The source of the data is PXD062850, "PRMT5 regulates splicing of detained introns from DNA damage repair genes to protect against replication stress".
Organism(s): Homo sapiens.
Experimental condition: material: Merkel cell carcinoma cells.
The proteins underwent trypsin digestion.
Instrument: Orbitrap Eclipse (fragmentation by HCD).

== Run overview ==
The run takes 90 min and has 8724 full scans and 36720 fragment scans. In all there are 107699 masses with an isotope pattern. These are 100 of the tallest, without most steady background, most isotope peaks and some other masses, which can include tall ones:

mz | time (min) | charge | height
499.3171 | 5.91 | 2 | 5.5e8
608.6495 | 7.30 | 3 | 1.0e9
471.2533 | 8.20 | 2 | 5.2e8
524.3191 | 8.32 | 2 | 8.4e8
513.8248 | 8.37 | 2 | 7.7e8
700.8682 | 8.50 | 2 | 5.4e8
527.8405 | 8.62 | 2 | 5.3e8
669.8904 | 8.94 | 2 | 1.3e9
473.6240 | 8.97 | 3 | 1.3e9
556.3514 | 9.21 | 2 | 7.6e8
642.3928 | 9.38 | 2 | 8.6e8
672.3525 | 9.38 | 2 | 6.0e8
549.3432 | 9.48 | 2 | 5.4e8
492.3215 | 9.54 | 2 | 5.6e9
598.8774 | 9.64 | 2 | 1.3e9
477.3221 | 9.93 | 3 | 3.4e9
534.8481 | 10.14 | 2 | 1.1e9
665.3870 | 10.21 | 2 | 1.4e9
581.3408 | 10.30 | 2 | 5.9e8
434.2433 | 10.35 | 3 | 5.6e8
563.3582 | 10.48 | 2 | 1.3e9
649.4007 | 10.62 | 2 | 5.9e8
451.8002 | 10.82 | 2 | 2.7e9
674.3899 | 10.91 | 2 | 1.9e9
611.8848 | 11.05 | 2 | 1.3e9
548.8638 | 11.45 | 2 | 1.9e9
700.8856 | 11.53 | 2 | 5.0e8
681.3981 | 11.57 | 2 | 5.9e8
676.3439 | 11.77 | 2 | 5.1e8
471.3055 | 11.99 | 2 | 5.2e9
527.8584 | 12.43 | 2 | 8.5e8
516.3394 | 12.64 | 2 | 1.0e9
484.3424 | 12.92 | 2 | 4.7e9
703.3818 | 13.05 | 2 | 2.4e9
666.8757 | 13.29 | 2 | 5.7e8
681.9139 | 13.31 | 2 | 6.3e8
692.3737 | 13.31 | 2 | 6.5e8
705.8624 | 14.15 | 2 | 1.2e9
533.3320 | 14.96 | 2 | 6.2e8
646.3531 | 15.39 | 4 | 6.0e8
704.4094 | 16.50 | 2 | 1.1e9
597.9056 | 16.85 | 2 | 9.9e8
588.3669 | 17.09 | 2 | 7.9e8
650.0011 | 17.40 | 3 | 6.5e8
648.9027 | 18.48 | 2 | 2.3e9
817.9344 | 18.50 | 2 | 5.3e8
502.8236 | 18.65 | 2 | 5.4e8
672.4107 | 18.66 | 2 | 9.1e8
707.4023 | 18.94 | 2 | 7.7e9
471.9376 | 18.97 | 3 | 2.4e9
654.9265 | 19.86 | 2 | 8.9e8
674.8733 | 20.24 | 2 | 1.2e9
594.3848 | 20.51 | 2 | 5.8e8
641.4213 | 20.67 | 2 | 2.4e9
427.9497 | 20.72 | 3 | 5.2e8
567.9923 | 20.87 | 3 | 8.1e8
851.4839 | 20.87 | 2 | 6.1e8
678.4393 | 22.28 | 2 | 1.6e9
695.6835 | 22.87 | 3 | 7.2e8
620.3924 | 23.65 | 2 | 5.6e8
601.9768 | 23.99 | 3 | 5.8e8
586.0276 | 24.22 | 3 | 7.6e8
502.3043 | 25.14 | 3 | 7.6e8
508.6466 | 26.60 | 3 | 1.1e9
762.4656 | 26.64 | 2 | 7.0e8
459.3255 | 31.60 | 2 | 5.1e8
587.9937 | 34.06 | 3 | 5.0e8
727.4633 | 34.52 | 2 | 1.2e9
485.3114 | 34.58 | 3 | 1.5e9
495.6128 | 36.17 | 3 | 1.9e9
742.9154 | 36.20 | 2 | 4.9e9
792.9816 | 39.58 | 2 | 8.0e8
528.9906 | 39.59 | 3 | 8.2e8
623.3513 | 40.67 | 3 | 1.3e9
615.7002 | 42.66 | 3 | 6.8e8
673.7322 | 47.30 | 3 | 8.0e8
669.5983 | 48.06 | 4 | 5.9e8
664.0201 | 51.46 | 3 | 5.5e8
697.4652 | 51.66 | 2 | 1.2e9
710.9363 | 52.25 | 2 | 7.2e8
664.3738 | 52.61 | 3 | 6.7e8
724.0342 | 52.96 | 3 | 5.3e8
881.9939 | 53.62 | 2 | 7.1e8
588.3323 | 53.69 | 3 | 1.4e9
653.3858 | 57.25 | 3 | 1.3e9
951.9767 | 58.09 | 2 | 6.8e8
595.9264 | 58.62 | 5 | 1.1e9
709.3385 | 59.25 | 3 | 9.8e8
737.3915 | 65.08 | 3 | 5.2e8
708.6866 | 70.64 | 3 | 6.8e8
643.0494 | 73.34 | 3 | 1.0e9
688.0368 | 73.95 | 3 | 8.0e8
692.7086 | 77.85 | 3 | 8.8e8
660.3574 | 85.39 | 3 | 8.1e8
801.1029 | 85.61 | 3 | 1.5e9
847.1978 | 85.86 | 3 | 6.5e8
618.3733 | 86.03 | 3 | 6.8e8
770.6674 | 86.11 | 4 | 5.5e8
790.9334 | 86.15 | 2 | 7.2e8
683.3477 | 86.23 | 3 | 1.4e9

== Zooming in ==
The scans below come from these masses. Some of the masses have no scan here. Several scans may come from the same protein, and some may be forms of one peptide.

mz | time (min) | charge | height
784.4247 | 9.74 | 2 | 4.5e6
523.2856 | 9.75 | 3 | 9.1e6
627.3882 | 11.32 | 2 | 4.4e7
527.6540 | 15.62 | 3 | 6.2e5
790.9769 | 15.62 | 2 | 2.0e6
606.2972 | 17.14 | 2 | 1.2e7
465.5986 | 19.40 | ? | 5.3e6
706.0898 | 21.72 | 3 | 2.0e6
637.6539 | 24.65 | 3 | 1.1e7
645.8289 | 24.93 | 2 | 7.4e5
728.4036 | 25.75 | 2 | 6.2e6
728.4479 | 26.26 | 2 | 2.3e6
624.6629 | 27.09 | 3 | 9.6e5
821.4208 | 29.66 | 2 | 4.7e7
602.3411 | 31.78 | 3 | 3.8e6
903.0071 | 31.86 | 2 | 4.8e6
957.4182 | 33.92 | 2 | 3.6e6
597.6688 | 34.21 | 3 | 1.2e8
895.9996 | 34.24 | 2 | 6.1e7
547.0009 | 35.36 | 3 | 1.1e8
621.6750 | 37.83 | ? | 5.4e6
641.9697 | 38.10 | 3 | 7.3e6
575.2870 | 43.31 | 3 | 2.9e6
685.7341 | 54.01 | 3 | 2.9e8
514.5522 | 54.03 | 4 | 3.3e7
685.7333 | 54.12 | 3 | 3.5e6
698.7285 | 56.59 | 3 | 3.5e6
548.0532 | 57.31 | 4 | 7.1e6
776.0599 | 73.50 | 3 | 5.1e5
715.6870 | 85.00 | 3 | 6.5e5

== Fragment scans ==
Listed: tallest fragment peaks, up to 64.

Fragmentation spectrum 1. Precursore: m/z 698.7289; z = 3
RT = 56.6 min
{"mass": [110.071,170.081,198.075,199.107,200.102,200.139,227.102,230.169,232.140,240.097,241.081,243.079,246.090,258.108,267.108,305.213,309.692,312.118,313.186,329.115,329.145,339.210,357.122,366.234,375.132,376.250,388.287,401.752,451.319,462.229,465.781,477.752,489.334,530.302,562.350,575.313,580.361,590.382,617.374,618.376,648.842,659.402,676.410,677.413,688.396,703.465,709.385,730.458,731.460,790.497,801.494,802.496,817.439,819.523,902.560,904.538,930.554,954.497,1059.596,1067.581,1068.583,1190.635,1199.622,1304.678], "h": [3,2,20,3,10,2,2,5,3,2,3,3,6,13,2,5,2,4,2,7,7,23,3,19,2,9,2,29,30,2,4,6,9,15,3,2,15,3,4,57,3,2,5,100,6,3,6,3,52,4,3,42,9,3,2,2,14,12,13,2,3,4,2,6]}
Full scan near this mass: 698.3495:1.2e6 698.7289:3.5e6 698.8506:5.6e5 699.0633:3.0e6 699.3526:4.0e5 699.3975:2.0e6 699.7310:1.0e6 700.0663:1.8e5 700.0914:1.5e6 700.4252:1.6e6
Assignments: y1 = 451.319, y2 = 580.361, y3 = 677.413, y3(2+) = 339.210, y4 = 790.497, y5 = 904.538, b1 = 376.250, b2 = 489.334, b3 = 618.376, b4 = 731.460, b5 = 802.496, b6 = 930.554, b7 = 1059.596, b8 = 1190.635, b9 = 1304.678, y2-H2O = 562.350, y3-H2O = 659.402, a3 = 590.382, a4 = 703.465, a6 = 902.560, int PE-CO = 199.107, int AQ = 200.102, int PE = 227.102, int QE-H2O = 240.097, int MN = 246.090, int QE = 258.108, int IAQ = 313.186, int AQE = 329.145, int EMN-H2O = 357.122, int EMN = 375.132, intact tag = 305.213
Call: (tmtpro)-ALEIAQEMNIPEK(tmtpro) - 99%

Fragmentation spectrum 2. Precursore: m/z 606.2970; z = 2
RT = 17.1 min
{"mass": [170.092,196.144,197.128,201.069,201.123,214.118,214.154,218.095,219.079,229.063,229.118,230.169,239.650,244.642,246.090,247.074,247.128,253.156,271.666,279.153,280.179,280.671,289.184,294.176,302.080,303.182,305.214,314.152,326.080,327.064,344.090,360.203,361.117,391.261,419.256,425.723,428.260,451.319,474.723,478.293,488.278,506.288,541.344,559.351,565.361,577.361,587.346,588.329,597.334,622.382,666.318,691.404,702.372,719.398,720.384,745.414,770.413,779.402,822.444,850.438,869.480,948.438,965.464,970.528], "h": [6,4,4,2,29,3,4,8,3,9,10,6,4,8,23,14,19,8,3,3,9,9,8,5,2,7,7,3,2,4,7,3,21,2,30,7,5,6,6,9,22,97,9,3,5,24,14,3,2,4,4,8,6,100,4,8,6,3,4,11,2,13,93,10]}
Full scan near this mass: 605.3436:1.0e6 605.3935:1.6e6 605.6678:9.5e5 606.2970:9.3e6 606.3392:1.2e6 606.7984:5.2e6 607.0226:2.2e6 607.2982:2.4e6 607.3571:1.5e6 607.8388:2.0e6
Assignments: y2 = 247.128, b1 = 419.256, b2 = 506.288, b4 = 719.398, b5 = 850.438, b6 = 965.464, y2-H2O = 229.118, b2-H2O = 488.278, b3-H2O = 587.346, b3-NH3 = 588.329, b4-NH3 = 702.372, b6-NH3 = 948.438, a1 = 391.261, a2 = 478.293, a3 = 577.361, a4 = 691.404, a5 = 822.444, int VN = 214.118, int NM-CO = 218.095, int MD-CO = 219.079, int NM = 246.090, int MD = 247.074, int NMD = 361.117, intact tag = 305.214
Call: (tmtpro)-NSVNMDLD - 65%

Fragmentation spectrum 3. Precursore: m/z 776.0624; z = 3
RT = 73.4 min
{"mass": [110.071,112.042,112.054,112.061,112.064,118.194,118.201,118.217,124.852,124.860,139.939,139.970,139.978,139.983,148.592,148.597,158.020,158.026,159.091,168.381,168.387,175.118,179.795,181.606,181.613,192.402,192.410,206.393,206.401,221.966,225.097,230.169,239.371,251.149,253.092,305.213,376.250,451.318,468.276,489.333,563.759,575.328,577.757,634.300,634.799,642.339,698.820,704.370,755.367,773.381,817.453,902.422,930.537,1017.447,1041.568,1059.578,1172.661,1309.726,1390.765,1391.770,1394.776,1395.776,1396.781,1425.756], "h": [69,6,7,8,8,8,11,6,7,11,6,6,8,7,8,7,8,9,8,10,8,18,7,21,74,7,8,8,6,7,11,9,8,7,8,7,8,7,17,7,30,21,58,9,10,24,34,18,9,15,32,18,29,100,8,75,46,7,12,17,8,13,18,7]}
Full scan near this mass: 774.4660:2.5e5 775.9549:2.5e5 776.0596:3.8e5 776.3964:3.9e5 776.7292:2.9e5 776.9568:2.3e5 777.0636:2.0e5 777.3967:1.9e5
Assignments: y1 = 175.118, y4 = 575.328, y5 = 704.370, y6 = 817.453, y7 = 930.537, y8 = 1059.578, y9 = 1172.661, y10 = 1309.726, b1 = 468.276, b3 = 642.339, b4 = 773.381, b5 = 902.422, b6 = 1017.447, b7(2+) = 577.757, b8(2+) = 634.300, b9(2+) = 698.820, b10(2+) = 755.367, y8-H2O = 1041.568, int DH-CO = 225.097, int HL = 251.149, int DH = 253.092, immonium H = 110.071, immonium W = 159.091, intact tag = 305.213, b8(2+)+i = 634.799
Call: (tmtpro)-YSSMEDHLEILEWTLR - 99%

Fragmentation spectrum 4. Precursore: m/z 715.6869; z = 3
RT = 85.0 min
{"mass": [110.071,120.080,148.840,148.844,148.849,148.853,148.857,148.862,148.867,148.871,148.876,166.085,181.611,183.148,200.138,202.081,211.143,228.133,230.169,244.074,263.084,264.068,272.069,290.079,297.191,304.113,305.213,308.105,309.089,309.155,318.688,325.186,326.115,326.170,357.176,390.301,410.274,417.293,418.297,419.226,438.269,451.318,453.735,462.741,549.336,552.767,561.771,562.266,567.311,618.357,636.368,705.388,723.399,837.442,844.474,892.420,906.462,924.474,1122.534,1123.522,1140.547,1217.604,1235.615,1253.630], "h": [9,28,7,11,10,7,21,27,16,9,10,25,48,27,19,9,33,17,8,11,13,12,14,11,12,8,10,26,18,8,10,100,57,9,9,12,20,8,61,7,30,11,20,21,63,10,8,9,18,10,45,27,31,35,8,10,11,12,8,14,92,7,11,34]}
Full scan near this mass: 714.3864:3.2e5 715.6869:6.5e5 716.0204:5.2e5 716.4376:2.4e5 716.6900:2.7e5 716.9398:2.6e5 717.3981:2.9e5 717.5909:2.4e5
Assignments: y1 = 166.085, y2 = 326.115, y7 = 892.420, b1 = 418.297, b2 = 549.336, b3 = 636.368, b4 = 723.399, b5 = 837.442, b6 = 924.474, b8 = 1140.547, b9 = 1253.630, y2-H2O = 308.105, b3-H2O = 618.357, b4-H2O = 705.388, b6-H2O = 906.462, b8-H2O = 1122.534, b8-NH3 = 1123.522, b9-H2O = 1235.615, a1 = 390.301, int LP-CO = 183.148, int LN-CO = 200.138, int SN = 202.081, int LP = 211.143, int LN = 228.133, int EC(cam)-H2O = 272.069, int EC(cam) = 290.079, int STD = 304.113, int PLN = 325.186, int DLP = 326.170, int NIE = 357.176, int LPLN = 438.269, int PLNIE = 567.311, immonium F = 120.080, intact tag = 305.213
Call: (tmtpro)-LMSSNSTDLPLNIEC(cam)F - 99%

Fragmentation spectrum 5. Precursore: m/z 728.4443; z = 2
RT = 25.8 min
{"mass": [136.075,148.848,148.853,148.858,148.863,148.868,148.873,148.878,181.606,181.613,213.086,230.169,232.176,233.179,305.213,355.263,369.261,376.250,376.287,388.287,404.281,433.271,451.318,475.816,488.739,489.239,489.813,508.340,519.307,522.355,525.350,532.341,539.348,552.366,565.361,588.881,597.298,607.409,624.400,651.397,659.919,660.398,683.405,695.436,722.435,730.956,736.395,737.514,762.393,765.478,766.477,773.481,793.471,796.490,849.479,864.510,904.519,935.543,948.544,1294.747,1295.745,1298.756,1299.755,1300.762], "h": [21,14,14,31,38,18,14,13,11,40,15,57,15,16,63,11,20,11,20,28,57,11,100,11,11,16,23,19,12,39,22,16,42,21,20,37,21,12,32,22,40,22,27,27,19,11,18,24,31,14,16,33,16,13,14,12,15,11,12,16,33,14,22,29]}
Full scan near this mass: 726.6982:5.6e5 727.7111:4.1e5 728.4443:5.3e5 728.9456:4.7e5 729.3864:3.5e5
Assignments: y1 = 451.318, y2 = 552.366, y3 = 683.405, y4 = 796.490, b1 = 404.281, b2 = 532.341, b3 = 660.398, b4 = 773.481, b5 = 904.519, a1 = 376.287, intact tag = 305.213
Call: (tmtpro)-VQQLMTK(tmtpro) - 99%
Another precursor seems to contribute: (tmtpro)-K(tmtpro)PGSVVAAAAAEAK(tmtpro) (3+, m/z 728.12): y2 = 522.355, y3 = 651.397, y4 = 722.435, y5 = 793.471, y6 = 864.510, y7 = 935.543

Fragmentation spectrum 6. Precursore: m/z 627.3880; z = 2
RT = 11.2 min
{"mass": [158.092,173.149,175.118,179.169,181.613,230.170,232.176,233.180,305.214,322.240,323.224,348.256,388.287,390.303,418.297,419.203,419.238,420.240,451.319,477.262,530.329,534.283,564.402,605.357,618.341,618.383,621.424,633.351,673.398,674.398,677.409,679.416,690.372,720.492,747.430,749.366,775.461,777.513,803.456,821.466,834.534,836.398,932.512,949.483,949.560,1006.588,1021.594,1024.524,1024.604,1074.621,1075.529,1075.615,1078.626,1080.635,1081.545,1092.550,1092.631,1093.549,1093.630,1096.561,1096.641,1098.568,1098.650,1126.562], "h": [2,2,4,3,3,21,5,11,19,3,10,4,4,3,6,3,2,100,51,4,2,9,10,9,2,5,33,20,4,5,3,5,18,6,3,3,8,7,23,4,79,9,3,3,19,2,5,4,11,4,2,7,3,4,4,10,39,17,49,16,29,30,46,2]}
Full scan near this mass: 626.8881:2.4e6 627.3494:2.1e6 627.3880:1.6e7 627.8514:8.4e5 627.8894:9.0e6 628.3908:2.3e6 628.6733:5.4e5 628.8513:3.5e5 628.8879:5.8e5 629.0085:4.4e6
Assignments: y1 = 451.319, y2 = 564.402, y3 = 621.424, y4 = 720.492, y5 = 777.513, y6 = 834.534, b1 = 420.240, b2 = 477.262, b3 = 534.283, b4 = 633.351, b5 = 690.372, b6 = 803.456, a4 = 605.357, a6 = 775.461, parent-H2O(2+) = 618.383, intact tag = 305.214
Call: (tmtpro)-N(deam)GGVGIK(tmtpro) - 99%

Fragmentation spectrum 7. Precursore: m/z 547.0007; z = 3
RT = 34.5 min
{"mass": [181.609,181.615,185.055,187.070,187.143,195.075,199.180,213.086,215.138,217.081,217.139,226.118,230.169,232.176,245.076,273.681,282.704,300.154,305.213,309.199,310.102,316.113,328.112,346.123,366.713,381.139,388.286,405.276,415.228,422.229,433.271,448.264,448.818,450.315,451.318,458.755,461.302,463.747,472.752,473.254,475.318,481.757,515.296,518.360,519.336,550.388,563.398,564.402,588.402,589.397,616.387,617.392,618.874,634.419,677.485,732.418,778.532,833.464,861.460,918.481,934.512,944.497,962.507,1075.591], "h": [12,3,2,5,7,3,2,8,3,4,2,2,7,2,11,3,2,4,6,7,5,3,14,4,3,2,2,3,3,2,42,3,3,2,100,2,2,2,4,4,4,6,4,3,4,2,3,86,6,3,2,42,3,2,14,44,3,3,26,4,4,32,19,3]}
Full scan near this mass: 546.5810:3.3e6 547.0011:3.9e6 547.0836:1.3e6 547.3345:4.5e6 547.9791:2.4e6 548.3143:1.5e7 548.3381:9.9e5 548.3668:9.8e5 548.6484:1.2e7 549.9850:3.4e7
Assignments: y1 = 451.318, y2 = 564.402, y2(2+) = 282.704, y3 = 677.485, y4 = 778.532, b1 = 433.271, b3 = 617.392, b4 = 732.418, b5 = 861.460, b6 = 962.507, b7 = 1075.591, b6-H2O = 944.497, a1 = 405.276, a2 = 518.360, a3 = 589.397, a5 = 833.464, a6 = 934.512, int AD = 187.070, int TL-CO = 187.143, int TL = 215.138, int DE-CO = 217.081, int DE = 245.076, int LAD = 300.154, int ADE = 316.113, int DET-H2O = 328.112, int DET = 346.123, intact tag = 305.213
Call: (tmtpro)-QLADETLLK(tmtpro) - 99%

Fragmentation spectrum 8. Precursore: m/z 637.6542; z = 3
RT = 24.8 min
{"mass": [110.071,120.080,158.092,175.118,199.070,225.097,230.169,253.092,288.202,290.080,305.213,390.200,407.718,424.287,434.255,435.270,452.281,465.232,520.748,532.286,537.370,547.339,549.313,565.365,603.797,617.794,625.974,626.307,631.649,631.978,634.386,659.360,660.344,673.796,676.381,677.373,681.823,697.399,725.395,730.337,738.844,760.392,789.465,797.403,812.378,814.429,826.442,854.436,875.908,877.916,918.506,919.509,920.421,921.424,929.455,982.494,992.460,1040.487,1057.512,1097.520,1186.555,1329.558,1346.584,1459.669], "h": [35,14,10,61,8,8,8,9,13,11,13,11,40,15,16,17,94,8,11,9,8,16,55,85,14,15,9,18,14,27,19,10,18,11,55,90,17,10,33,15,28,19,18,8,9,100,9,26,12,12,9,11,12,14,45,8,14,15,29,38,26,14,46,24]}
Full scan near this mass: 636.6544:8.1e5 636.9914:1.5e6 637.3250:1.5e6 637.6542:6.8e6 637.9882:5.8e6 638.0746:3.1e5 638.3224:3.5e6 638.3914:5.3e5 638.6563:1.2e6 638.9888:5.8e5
Assignments: y1 = 175.118, y2 = 288.202, y3 = 435.270, y4 = 549.313, y5 = 677.373, y6 = 814.429, y6(2+) = 407.718, y7 = 929.455, y7(2+) = 465.232, y8 = 1057.512, y9 = 1186.555, y10 = 1346.584, y10(2+) = 673.796, y11 = 1459.669, y11(2+) = 730.337, b1 = 452.281, b2 = 565.365, b3 = 725.395, b4 = 854.436, b5 = 982.494, b6 = 1097.520, b7(2+) = 617.794, b8(2+) = 681.823, b9(2+) = 738.844, b10(2+) = 812.378, y1-NH3 = 158.092, y4-NH3 = 532.286, y5-NH3 = 660.344, y6-NH3 = 797.403, y8-NH3 = 1040.487, y8-NH3(2+) = 520.748, y10-NH3 = 1329.558, a1 = 424.287, a2 = 537.370, a3 = 697.399, a4 = 826.442, parent-H2O(3+) = 631.649, parent-NH3(3+) = 631.978, int DH-CO = 225.097, int DH = 253.092, int C(cam)E = 290.080, immonium H = 110.071, immonium F = 120.080, intact tag = 305.213
Call: (tmtpro)-FIC(cam)EQDHQNFLR - 99%

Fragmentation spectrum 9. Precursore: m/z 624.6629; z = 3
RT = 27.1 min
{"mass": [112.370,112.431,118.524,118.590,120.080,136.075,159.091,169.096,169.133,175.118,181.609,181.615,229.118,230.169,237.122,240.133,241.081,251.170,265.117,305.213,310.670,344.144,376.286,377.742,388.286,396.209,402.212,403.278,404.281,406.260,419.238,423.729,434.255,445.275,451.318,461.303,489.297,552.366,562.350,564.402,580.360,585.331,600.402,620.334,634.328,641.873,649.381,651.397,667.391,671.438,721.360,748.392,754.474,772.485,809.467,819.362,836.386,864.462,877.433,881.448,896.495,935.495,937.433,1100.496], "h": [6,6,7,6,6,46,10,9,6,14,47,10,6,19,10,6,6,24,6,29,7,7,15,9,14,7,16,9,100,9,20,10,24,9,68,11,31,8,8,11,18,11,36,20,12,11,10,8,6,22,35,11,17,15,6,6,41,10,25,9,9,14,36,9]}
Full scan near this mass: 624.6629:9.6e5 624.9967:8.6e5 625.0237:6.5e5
Assignments: y1 = 175.118, y3 = 419.238, y5 = 634.328, y6 = 721.360, y7 = 836.386, y8 = 937.433, y9 = 1100.496, b1 = 404.281, b3 = 600.402, b4 = 671.438, b5 = 772.485, y3-NH3 = 402.212, y7-NH3 = 819.362, b5-H2O = 754.474, a1 = 376.286, int TY-CO = 237.122, int TY = 265.117, immonium F = 120.080, immonium Y = 136.075, intact tag = 305.213
Call: (tmtpro)-VPVATYTN(deam)SSQPFR - 99%

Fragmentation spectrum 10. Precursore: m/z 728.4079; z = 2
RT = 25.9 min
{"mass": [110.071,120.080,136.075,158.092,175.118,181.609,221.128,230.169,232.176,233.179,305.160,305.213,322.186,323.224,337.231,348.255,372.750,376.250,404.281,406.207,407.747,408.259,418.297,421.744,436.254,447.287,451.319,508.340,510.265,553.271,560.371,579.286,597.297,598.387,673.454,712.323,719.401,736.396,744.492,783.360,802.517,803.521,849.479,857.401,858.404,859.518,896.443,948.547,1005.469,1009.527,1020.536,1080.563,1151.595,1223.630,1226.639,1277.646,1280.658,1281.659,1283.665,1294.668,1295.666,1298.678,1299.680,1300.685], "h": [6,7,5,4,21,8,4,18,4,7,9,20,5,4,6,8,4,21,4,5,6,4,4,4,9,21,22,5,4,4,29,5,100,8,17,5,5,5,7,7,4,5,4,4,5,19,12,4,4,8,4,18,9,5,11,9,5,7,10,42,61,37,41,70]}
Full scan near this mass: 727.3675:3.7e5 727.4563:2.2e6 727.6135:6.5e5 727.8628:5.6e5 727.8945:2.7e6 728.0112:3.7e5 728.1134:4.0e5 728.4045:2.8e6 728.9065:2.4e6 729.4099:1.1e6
Assignments: y1 = 175.118, y2 = 322.186, y4 = 510.265, y5 = 597.297, y6 = 712.323, y7 = 783.360, y8 = 896.443, y9 = 1009.527, y10 = 1080.563, b1 = 376.250, b2 = 447.287, b3 = 560.371, b4 = 673.454, b5 = 744.492, b6 = 859.518, y1-NH3 = 158.092, y2-NH3 = 305.160, y3-NH3 = 406.207, y5-H2O = 579.286, a1 = 348.255, parent-H2O(2+) = 719.401, immonium F = 120.080, intact tag = 305.213
Call: (tmtpro)-AAIIADSSTFR - 99%

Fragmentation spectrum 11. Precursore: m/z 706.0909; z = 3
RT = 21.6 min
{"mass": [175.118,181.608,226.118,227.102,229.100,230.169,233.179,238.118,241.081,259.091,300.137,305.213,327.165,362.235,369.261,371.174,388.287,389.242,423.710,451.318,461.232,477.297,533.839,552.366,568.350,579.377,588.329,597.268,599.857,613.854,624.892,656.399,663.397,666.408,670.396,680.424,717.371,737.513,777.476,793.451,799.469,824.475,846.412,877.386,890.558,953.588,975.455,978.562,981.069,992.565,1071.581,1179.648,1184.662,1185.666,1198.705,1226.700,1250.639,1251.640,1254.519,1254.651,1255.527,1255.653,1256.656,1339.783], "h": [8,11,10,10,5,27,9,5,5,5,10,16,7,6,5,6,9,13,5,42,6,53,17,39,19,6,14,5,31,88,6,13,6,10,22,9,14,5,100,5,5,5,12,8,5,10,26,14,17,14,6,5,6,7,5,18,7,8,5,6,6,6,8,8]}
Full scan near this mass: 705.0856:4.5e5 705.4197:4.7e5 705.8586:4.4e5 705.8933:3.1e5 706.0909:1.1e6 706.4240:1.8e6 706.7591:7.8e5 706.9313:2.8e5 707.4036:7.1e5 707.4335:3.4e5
Assignments: y1 = 451.318, y2 = 552.366, y3 = 680.424, y4 = 777.476, y4(2+) = 389.242, y5 = 890.558, b1 = 737.513, b1(2+) = 369.261, b3 = 953.588, b3(2+) = 477.297, b4(2+) = 533.839, b5 = 1226.700, b5(2+) = 613.854, b6 = 1339.783, b6(2+) = 670.396, y3-NH3 = 663.397, b9-H2O(2+) = 824.475, a5 = 1198.705, int PQ = 226.118, int PQT = 327.165, int C(cam)IP = 371.174, intact tag = 305.213
Call: (tmtpro)-K(tmtpro)TDIC(cam)IPQTK(tmtpro) - 99%

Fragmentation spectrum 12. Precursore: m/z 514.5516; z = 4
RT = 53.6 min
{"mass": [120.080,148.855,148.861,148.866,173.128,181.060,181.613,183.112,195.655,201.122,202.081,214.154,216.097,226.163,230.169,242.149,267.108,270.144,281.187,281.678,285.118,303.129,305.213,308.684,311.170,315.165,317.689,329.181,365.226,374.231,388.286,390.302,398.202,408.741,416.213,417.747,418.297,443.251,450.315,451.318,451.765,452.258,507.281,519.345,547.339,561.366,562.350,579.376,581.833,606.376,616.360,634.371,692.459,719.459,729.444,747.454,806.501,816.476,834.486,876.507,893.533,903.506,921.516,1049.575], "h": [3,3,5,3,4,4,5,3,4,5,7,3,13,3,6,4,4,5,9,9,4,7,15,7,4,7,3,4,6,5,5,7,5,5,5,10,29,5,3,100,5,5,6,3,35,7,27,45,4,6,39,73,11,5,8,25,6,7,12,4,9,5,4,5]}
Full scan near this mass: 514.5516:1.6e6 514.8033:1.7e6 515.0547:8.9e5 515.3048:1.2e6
Assignments: y1 = 451.318, y1(2+) = 226.163, y2 = 579.376, y3 = 692.459, y4 = 806.501, y5 = 893.533, b1 = 418.297, b2 = 547.339, b3 = 634.371, b4 = 747.454, b5 = 834.486, b6 = 921.516, b7 = 1049.575, y2-H2O = 561.366, y2-NH3 = 562.350, y2-NH3(2+) = 281.678, y5-NH3 = 876.507, b3-H2O = 616.360, b4-H2O = 729.444, b5-H2O = 816.476, b6-H2O = 903.506, a1 = 390.302, a2 = 519.345, a3 = 606.376, a4 = 719.459, int SL-CO = 173.128, int SL-H2O = 183.112, int SL = 201.122, int SN = 202.081, int QL-CO = 214.154, int SQ = 216.097, int QL = 242.149, int SSQ-H2O = 285.118, int SSQ = 303.129, int SQL-H2O = 311.170, int LSN = 315.165, int SQL = 329.181, int LSSQ = 416.213, intact tag = 305.213
Call: (tmtpro)-IESLSSQLSNLQK(tmtpro) - 99%

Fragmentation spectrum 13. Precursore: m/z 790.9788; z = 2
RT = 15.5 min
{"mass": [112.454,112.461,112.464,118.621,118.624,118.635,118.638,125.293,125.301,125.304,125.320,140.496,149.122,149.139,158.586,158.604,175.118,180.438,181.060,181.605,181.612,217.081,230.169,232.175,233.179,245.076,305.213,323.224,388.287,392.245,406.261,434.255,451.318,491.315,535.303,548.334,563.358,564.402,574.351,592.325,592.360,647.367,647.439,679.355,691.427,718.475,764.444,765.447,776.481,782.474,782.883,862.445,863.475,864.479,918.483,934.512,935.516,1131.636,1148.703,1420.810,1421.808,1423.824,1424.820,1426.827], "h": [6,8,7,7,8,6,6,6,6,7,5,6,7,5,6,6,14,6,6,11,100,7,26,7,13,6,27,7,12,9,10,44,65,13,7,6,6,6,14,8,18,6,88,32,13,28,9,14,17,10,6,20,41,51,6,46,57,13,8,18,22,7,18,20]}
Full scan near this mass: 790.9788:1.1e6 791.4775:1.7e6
Assignments: y1 = 451.318, y3 = 647.439, y4 = 718.475, y9(2+) = 574.351, b1 = 434.255, b2 = 535.303, b3 = 592.325, b4 = 679.355, b6 = 863.475, b7 = 934.512, a1 = 406.261, intact tag = 305.213
Call: (tmtpro)-ETGSIAAPVK(tmtpro) - 99%

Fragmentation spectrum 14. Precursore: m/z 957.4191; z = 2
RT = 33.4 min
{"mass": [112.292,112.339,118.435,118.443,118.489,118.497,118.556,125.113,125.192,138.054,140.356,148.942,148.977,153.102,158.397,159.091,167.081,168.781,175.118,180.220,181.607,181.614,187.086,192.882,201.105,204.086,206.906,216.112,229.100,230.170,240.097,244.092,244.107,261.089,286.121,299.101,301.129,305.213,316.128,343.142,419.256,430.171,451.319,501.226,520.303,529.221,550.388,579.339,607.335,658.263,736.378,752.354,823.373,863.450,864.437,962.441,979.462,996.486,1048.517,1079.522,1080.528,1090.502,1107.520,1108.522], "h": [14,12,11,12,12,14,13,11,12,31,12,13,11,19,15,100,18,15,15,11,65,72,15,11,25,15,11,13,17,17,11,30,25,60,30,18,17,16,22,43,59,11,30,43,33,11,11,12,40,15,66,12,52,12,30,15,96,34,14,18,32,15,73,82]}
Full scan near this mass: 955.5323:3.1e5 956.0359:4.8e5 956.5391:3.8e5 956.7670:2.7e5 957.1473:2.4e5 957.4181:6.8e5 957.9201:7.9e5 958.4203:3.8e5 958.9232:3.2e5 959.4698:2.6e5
Assignments: b1 = 419.256, b2 = 520.303, b3 = 607.335, b4 = 736.378, b5 = 864.437, b6 = 979.462, b7 = 1107.520, y2-H2O = 261.089, b6-NH3 = 962.441, b7-NH3 = 1090.502, a3 = 579.339, a7 = 1079.522, int PMG = 286.121, int GGW = 301.129, int PMGG = 343.142, int GGWE = 430.171, int PMGGW = 529.221, int PMGGWE = 658.263, immonium W = 159.091, intact tag = 305.213, b7+i = 1108.522
Call: (tmtpro)-NTSEQDQPMGGWEM - 99%

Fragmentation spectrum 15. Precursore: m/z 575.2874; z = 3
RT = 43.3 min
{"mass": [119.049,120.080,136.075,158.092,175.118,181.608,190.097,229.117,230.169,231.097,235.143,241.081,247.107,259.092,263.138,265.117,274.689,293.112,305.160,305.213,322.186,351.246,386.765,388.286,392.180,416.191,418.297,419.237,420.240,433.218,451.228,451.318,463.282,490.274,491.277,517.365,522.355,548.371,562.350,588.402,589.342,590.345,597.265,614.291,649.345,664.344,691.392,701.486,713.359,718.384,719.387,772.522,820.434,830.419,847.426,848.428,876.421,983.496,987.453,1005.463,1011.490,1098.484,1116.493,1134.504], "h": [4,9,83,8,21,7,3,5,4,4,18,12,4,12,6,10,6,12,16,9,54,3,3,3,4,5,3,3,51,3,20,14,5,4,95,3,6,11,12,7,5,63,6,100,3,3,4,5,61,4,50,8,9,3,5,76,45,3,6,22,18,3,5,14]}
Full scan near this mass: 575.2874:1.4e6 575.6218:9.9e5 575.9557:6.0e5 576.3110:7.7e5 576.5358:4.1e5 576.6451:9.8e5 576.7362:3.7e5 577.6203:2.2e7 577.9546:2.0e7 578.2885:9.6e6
Assignments: y1 = 175.118, y2 = 322.186, y3 = 451.228, y4 = 614.291, y5 = 713.359, y6 = 876.421, y7 = 1005.463, y8 = 1134.504, b1 = 420.240, b2 = 491.277, b3 = 590.345, b4 = 719.387, b5 = 848.428, b6 = 1011.490, y1-NH3 = 158.092, y2-NH3 = 305.160, y3-H2O = 433.218, y4-NH3 = 597.265, y7-H2O = 987.453, y8-H2O = 1116.493, b5-H2O = 830.419, a2 = 463.282, a3 = 562.350, a4 = 691.392, a5 = 820.434, a6 = 983.496, int VE = 229.117, int EE-CO = 231.097, int YV-CO = 235.143, int EE-H2O = 241.081, int EE = 259.092, int YV = 263.138, int EY-CO = 265.117, int EY = 293.112, int EYV = 392.180, immonium F = 120.080, immonium Y = 136.075, intact tag = 305.213
Call: (tmtpro)-N(deam)AVEEYVYEFR - 99%

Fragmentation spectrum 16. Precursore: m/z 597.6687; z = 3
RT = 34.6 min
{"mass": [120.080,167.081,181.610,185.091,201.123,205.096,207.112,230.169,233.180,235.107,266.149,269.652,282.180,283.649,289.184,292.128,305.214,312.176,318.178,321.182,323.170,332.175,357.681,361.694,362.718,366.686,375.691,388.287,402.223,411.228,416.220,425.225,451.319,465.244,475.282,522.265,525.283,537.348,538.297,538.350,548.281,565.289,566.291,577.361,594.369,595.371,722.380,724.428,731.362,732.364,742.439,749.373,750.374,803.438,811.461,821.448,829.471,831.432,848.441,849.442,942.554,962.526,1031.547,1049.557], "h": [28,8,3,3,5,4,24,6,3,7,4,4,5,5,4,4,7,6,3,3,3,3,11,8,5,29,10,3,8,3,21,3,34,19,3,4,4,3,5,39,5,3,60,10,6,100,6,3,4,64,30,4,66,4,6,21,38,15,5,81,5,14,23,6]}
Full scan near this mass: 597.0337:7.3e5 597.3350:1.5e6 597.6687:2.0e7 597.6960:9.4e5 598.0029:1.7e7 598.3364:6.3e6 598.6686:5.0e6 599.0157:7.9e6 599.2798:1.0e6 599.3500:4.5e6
Assignments: y1 = 451.319, y2 = 538.350, y3 = 595.371, y4 = 742.439, y5 = 829.471, y6 = 942.554, b1 = 465.244, b2 = 566.291, b4 = 750.374, b5 = 849.442, b6 = 962.526, b7 = 1049.557, y3-H2O = 577.361, y3-H2O(2+) = 289.184, y4-H2O = 724.428, y4-H2O(2+) = 362.718, y5-H2O = 811.461, b2-H2O = 548.281, b4-H2O = 732.364, b5-H2O = 831.432, b7-H2O = 1031.547, a2 = 538.297, a4 = 722.380, a5 = 821.448, int PS-H2O = 167.081, int PS = 185.091, int IS = 201.123, int FG = 205.096, int SF-CO = 207.112, int SF = 235.107, int SFG = 292.128, immonium F = 120.080, intact tag = 305.214
Call: (tmtpro)-C(cam)TPSVISFGSK(tmtpro) - 99%

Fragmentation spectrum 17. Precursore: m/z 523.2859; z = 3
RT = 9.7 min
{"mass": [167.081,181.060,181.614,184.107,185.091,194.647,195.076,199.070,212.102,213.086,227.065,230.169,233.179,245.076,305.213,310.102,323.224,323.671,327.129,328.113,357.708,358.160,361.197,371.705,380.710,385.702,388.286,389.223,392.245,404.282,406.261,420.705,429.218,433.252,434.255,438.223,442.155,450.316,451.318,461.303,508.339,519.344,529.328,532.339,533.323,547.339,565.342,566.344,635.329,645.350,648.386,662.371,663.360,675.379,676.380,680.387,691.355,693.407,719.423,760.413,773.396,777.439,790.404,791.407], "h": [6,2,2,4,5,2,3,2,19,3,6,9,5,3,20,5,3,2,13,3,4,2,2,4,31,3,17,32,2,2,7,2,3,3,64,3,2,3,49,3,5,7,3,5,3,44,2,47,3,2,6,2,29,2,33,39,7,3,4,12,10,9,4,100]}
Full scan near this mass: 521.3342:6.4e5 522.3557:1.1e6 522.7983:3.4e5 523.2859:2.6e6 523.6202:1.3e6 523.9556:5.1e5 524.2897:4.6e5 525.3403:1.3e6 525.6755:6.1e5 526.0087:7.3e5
Assignments: y1 = 451.318, y2 = 566.344, y3 = 680.387, y4 = 777.439, y4(2+) = 389.223, b1 = 434.255, b2 = 547.339, b3 = 676.380, b4 = 791.407, y3-H2O = 662.371, y3-NH3 = 663.360, y4-NH3 = 760.413, y4-NH3(2+) = 380.710, y5-NH3(2+) = 438.223, b2-H2O = 529.328, b4-H2O = 773.396, a1 = 406.261, a2 = 519.344, a3 = 648.386, int PN-CO = 184.107, int DP-CO = 185.091, int PN = 212.102, int DP = 213.086, int ED-H2O = 227.065, int ED = 245.076, int DPN = 327.129, int IED = 358.160, int DPND = 442.155, intact tag = 305.213
Call: (tmtpro)-EIEDPNDK(tmtpro) - 99%

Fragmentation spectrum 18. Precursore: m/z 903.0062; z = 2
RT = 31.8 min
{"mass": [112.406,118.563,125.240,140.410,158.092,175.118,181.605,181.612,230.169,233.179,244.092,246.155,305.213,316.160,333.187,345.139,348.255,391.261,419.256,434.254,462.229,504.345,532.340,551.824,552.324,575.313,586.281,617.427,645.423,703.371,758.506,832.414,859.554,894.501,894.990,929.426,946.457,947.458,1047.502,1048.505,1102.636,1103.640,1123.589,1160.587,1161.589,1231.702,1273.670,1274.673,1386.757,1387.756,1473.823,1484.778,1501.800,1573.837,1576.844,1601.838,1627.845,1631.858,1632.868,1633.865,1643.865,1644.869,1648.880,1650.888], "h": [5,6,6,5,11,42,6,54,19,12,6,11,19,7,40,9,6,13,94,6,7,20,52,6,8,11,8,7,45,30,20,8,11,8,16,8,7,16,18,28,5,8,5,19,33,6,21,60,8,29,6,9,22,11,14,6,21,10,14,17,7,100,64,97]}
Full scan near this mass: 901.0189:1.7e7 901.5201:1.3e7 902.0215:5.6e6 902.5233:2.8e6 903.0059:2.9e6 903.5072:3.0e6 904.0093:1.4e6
Assignments: y1 = 175.118, y2 = 246.155, y3 = 333.187, y4 = 462.229, y5 = 575.313, y6 = 703.371, y7 = 832.414, y8 = 946.457, y9 = 1047.502, y10 = 1160.587, y11 = 1273.670, y12 = 1386.757, b1 = 419.256, b2 = 532.340, b3 = 645.423, b4 = 758.506, b5 = 859.554, b7 = 1102.636, y1-NH3 = 158.092, y3-NH3 = 316.160, y8-NH3 = 929.426, a1 = 391.261, a2 = 504.345, a3 = 617.427, int NE = 244.092, int TNE = 345.139, intact tag = 305.213
Call: (tmtpro)-NILLTNEQLESAR - 99%

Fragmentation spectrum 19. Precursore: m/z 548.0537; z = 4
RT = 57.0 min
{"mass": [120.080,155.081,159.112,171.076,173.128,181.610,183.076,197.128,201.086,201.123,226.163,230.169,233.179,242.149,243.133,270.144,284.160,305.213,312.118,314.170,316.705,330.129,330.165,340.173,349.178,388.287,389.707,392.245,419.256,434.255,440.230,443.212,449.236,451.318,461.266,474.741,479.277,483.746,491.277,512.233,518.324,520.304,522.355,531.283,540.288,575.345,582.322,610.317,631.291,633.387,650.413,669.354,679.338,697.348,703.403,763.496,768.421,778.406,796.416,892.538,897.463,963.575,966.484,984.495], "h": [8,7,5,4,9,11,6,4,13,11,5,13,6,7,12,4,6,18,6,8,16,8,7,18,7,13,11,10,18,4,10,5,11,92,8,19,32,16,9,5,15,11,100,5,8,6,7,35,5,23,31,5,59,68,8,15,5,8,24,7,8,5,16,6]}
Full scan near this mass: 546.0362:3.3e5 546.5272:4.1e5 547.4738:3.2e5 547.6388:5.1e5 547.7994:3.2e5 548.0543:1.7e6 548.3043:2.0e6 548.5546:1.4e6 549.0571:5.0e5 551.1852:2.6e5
Assignments: y1 = 451.318, y1(2+) = 226.163, y2 = 522.355, y3 = 650.413, y4 = 763.496, y5 = 892.538, y6 = 963.575, b1 = 392.245, b2 = 479.277, b3 = 610.317, b4 = 697.348, b5 = 796.416, b6 = 897.463, b7 = 984.495, y3-NH3 = 633.387, b2-H2O = 461.266, b4-H2O = 679.338, b5-H2O = 778.406, b7-H2O = 966.484, a3 = 582.322, a4 = 669.354, a5 = 768.421, int VT-CO = 173.128, int EA-H2O = 183.076, int EA = 201.086, int VT = 201.123, int LQ = 242.149, int LE = 243.133, int EAE-H2O = 312.118, int LEA = 314.170, int EAE = 330.129, int SLE = 330.165, int LEAE = 443.212, intact tag = 305.213
Call: (tmtpro)-SSMSVTSLEAELQAK(tmtpro) - 99%

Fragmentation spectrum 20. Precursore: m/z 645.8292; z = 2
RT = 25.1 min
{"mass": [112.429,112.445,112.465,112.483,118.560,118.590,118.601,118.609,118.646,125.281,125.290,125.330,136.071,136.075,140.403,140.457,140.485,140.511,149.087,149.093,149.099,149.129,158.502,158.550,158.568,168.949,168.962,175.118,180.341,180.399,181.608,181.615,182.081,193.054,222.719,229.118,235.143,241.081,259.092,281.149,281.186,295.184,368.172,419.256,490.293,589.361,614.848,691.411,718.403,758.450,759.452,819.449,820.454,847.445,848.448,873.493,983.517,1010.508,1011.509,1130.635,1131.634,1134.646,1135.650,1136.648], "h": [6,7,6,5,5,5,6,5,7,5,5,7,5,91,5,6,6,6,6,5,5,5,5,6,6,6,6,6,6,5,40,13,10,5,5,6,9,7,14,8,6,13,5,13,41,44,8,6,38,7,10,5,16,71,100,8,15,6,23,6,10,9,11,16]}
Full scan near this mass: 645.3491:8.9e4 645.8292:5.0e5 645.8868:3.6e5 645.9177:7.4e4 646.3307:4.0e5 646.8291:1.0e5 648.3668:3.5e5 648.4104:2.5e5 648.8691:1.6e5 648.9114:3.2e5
Assignments: y1 = 182.081, y2 = 281.149, b1 = 419.256, b2 = 490.293, b3 = 589.361, b4 = 718.403, b5 = 847.445, b6 = 1010.508, a5 = 819.449, immonium Y = 136.075
Call: (tmtpro)-NAVEEYVY - 99%

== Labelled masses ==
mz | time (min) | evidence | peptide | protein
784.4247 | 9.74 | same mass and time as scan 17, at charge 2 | (tmtpro)-EIEDPNDK(tmtpro) | CLGN
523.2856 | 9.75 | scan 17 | (tmtpro)-EIEDPNDK(tmtpro) | CLGN
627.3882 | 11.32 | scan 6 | (tmtpro)-N(deam)GGVGIK(tmtpro) | HSPH1
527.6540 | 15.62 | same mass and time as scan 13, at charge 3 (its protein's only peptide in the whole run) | (tmtpro)-ETGSIAAPVK(tmtpro) | MBTD1 (rests on one peptide)
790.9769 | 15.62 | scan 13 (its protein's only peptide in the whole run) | (tmtpro)-ETGSIAAPVK(tmtpro) | MBTD1 (rests on one peptide)
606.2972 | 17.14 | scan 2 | (tmtpro)-NSVNMDLD (uncertain) | HSPH1, if the peptide is right
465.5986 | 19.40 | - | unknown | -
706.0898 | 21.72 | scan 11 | (tmtpro)-K(tmtpro)TDIC(cam)IPQTK(tmtpro) | CLGN
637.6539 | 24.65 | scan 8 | (tmtpro)-FIC(cam)EQDHQNFLR | HSPH1
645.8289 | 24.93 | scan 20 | (tmtpro)-NAVEEYVY | HSPH1 (or a close relative)
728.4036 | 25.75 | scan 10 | (tmtpro)-AAIIADSSTFR | EIF4G3
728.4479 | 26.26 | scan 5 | (tmtpro)-VQQLMTK(tmtpro) | EIF4G3
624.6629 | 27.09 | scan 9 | (tmtpro)-VPVATYTN(deam)SSQPFR | POLD2
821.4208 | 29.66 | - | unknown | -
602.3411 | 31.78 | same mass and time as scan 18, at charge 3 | (tmtpro)-NILLTNEQLESAR | SFXN1
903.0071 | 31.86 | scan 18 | (tmtpro)-NILLTNEQLESAR | SFXN1
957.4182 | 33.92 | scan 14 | (tmtpro)-NTSEQDQPMGGWEM | LMNB1
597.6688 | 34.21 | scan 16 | (tmtpro)-C(cam)TPSVISFGSK(tmtpro) | HSPH1
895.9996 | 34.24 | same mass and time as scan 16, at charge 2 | (tmtpro)-C(cam)TPSVISFGSK(tmtpro) | HSPH1
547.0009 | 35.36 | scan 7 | (tmtpro)-QLADETLLK(tmtpro) | LMNB1
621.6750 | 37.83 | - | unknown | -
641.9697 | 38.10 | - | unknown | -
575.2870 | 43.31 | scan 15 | (tmtpro)-N(deam)AVEEYVYEFR | HSPH1
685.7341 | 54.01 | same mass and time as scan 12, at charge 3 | (tmtpro)-IESLSSQLSNLQK(tmtpro) | LMNB1
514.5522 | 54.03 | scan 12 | (tmtpro)-IESLSSQLSNLQK(tmtpro) | LMNB1
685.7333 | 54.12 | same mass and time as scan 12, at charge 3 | (tmtpro)-IESLSSQLSNLQK(tmtpro) | LMNB1
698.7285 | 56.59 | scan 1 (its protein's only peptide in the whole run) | (tmtpro)-ALEIAQEMNIPEK(tmtpro) | POGK (rests on one peptide)
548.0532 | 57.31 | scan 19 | (tmtpro)-SSMSVTSLEAELQAK(tmtpro) | SFXN1
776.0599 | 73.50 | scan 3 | (tmtpro)-YSSMEDHLEILEWTLR | POLD2
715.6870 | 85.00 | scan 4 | (tmtpro)-LMSSNSTDLPLNIEC(cam)F | HSPH1

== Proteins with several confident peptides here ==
- Scans 3 and 9: 2 peptides of DNA polymerase delta subunit 2 (POLD2, P49005). These scans cover residues 27-40 and 355-370 of its 469 residues.
- Scans 4, 6, 8, 15, 16 and 20: 6 peptides of Heat shock protein 105 kDa (HSPH1, Q92598). These scans cover residues 34-44, 96-102, 276-291, 636-646 and 656-667 of its 858 residues. 1 of the peptides could also come from a close relative. Scan 2 may belong here too.
- Scans 5 and 10: 2 peptides of Eukaryotic translation initiation factor 4 gamma 3 (EIF4G3, O43432). These scans cover residues 1014-1020 and 1473-1483 of its 1585 residues.
- Scans 7, 12 and 14: 3 peptides of Lamin-B1 (LMNB1, P20700). These scans cover residues 183-191, 300-312 and 458-471 of its 586 residues.
- Scans 11 and 17: 2 peptides of Calmegin (CLGN, O14967). These scans cover residues 266-273 and 507-516 of its 610 residues.
- Scans 18 and 19: 2 peptides of Sideroflexin-1 (SFXN1, Q9H9B4). These scans cover residues 36-48 and 291-305 of its 322 residues.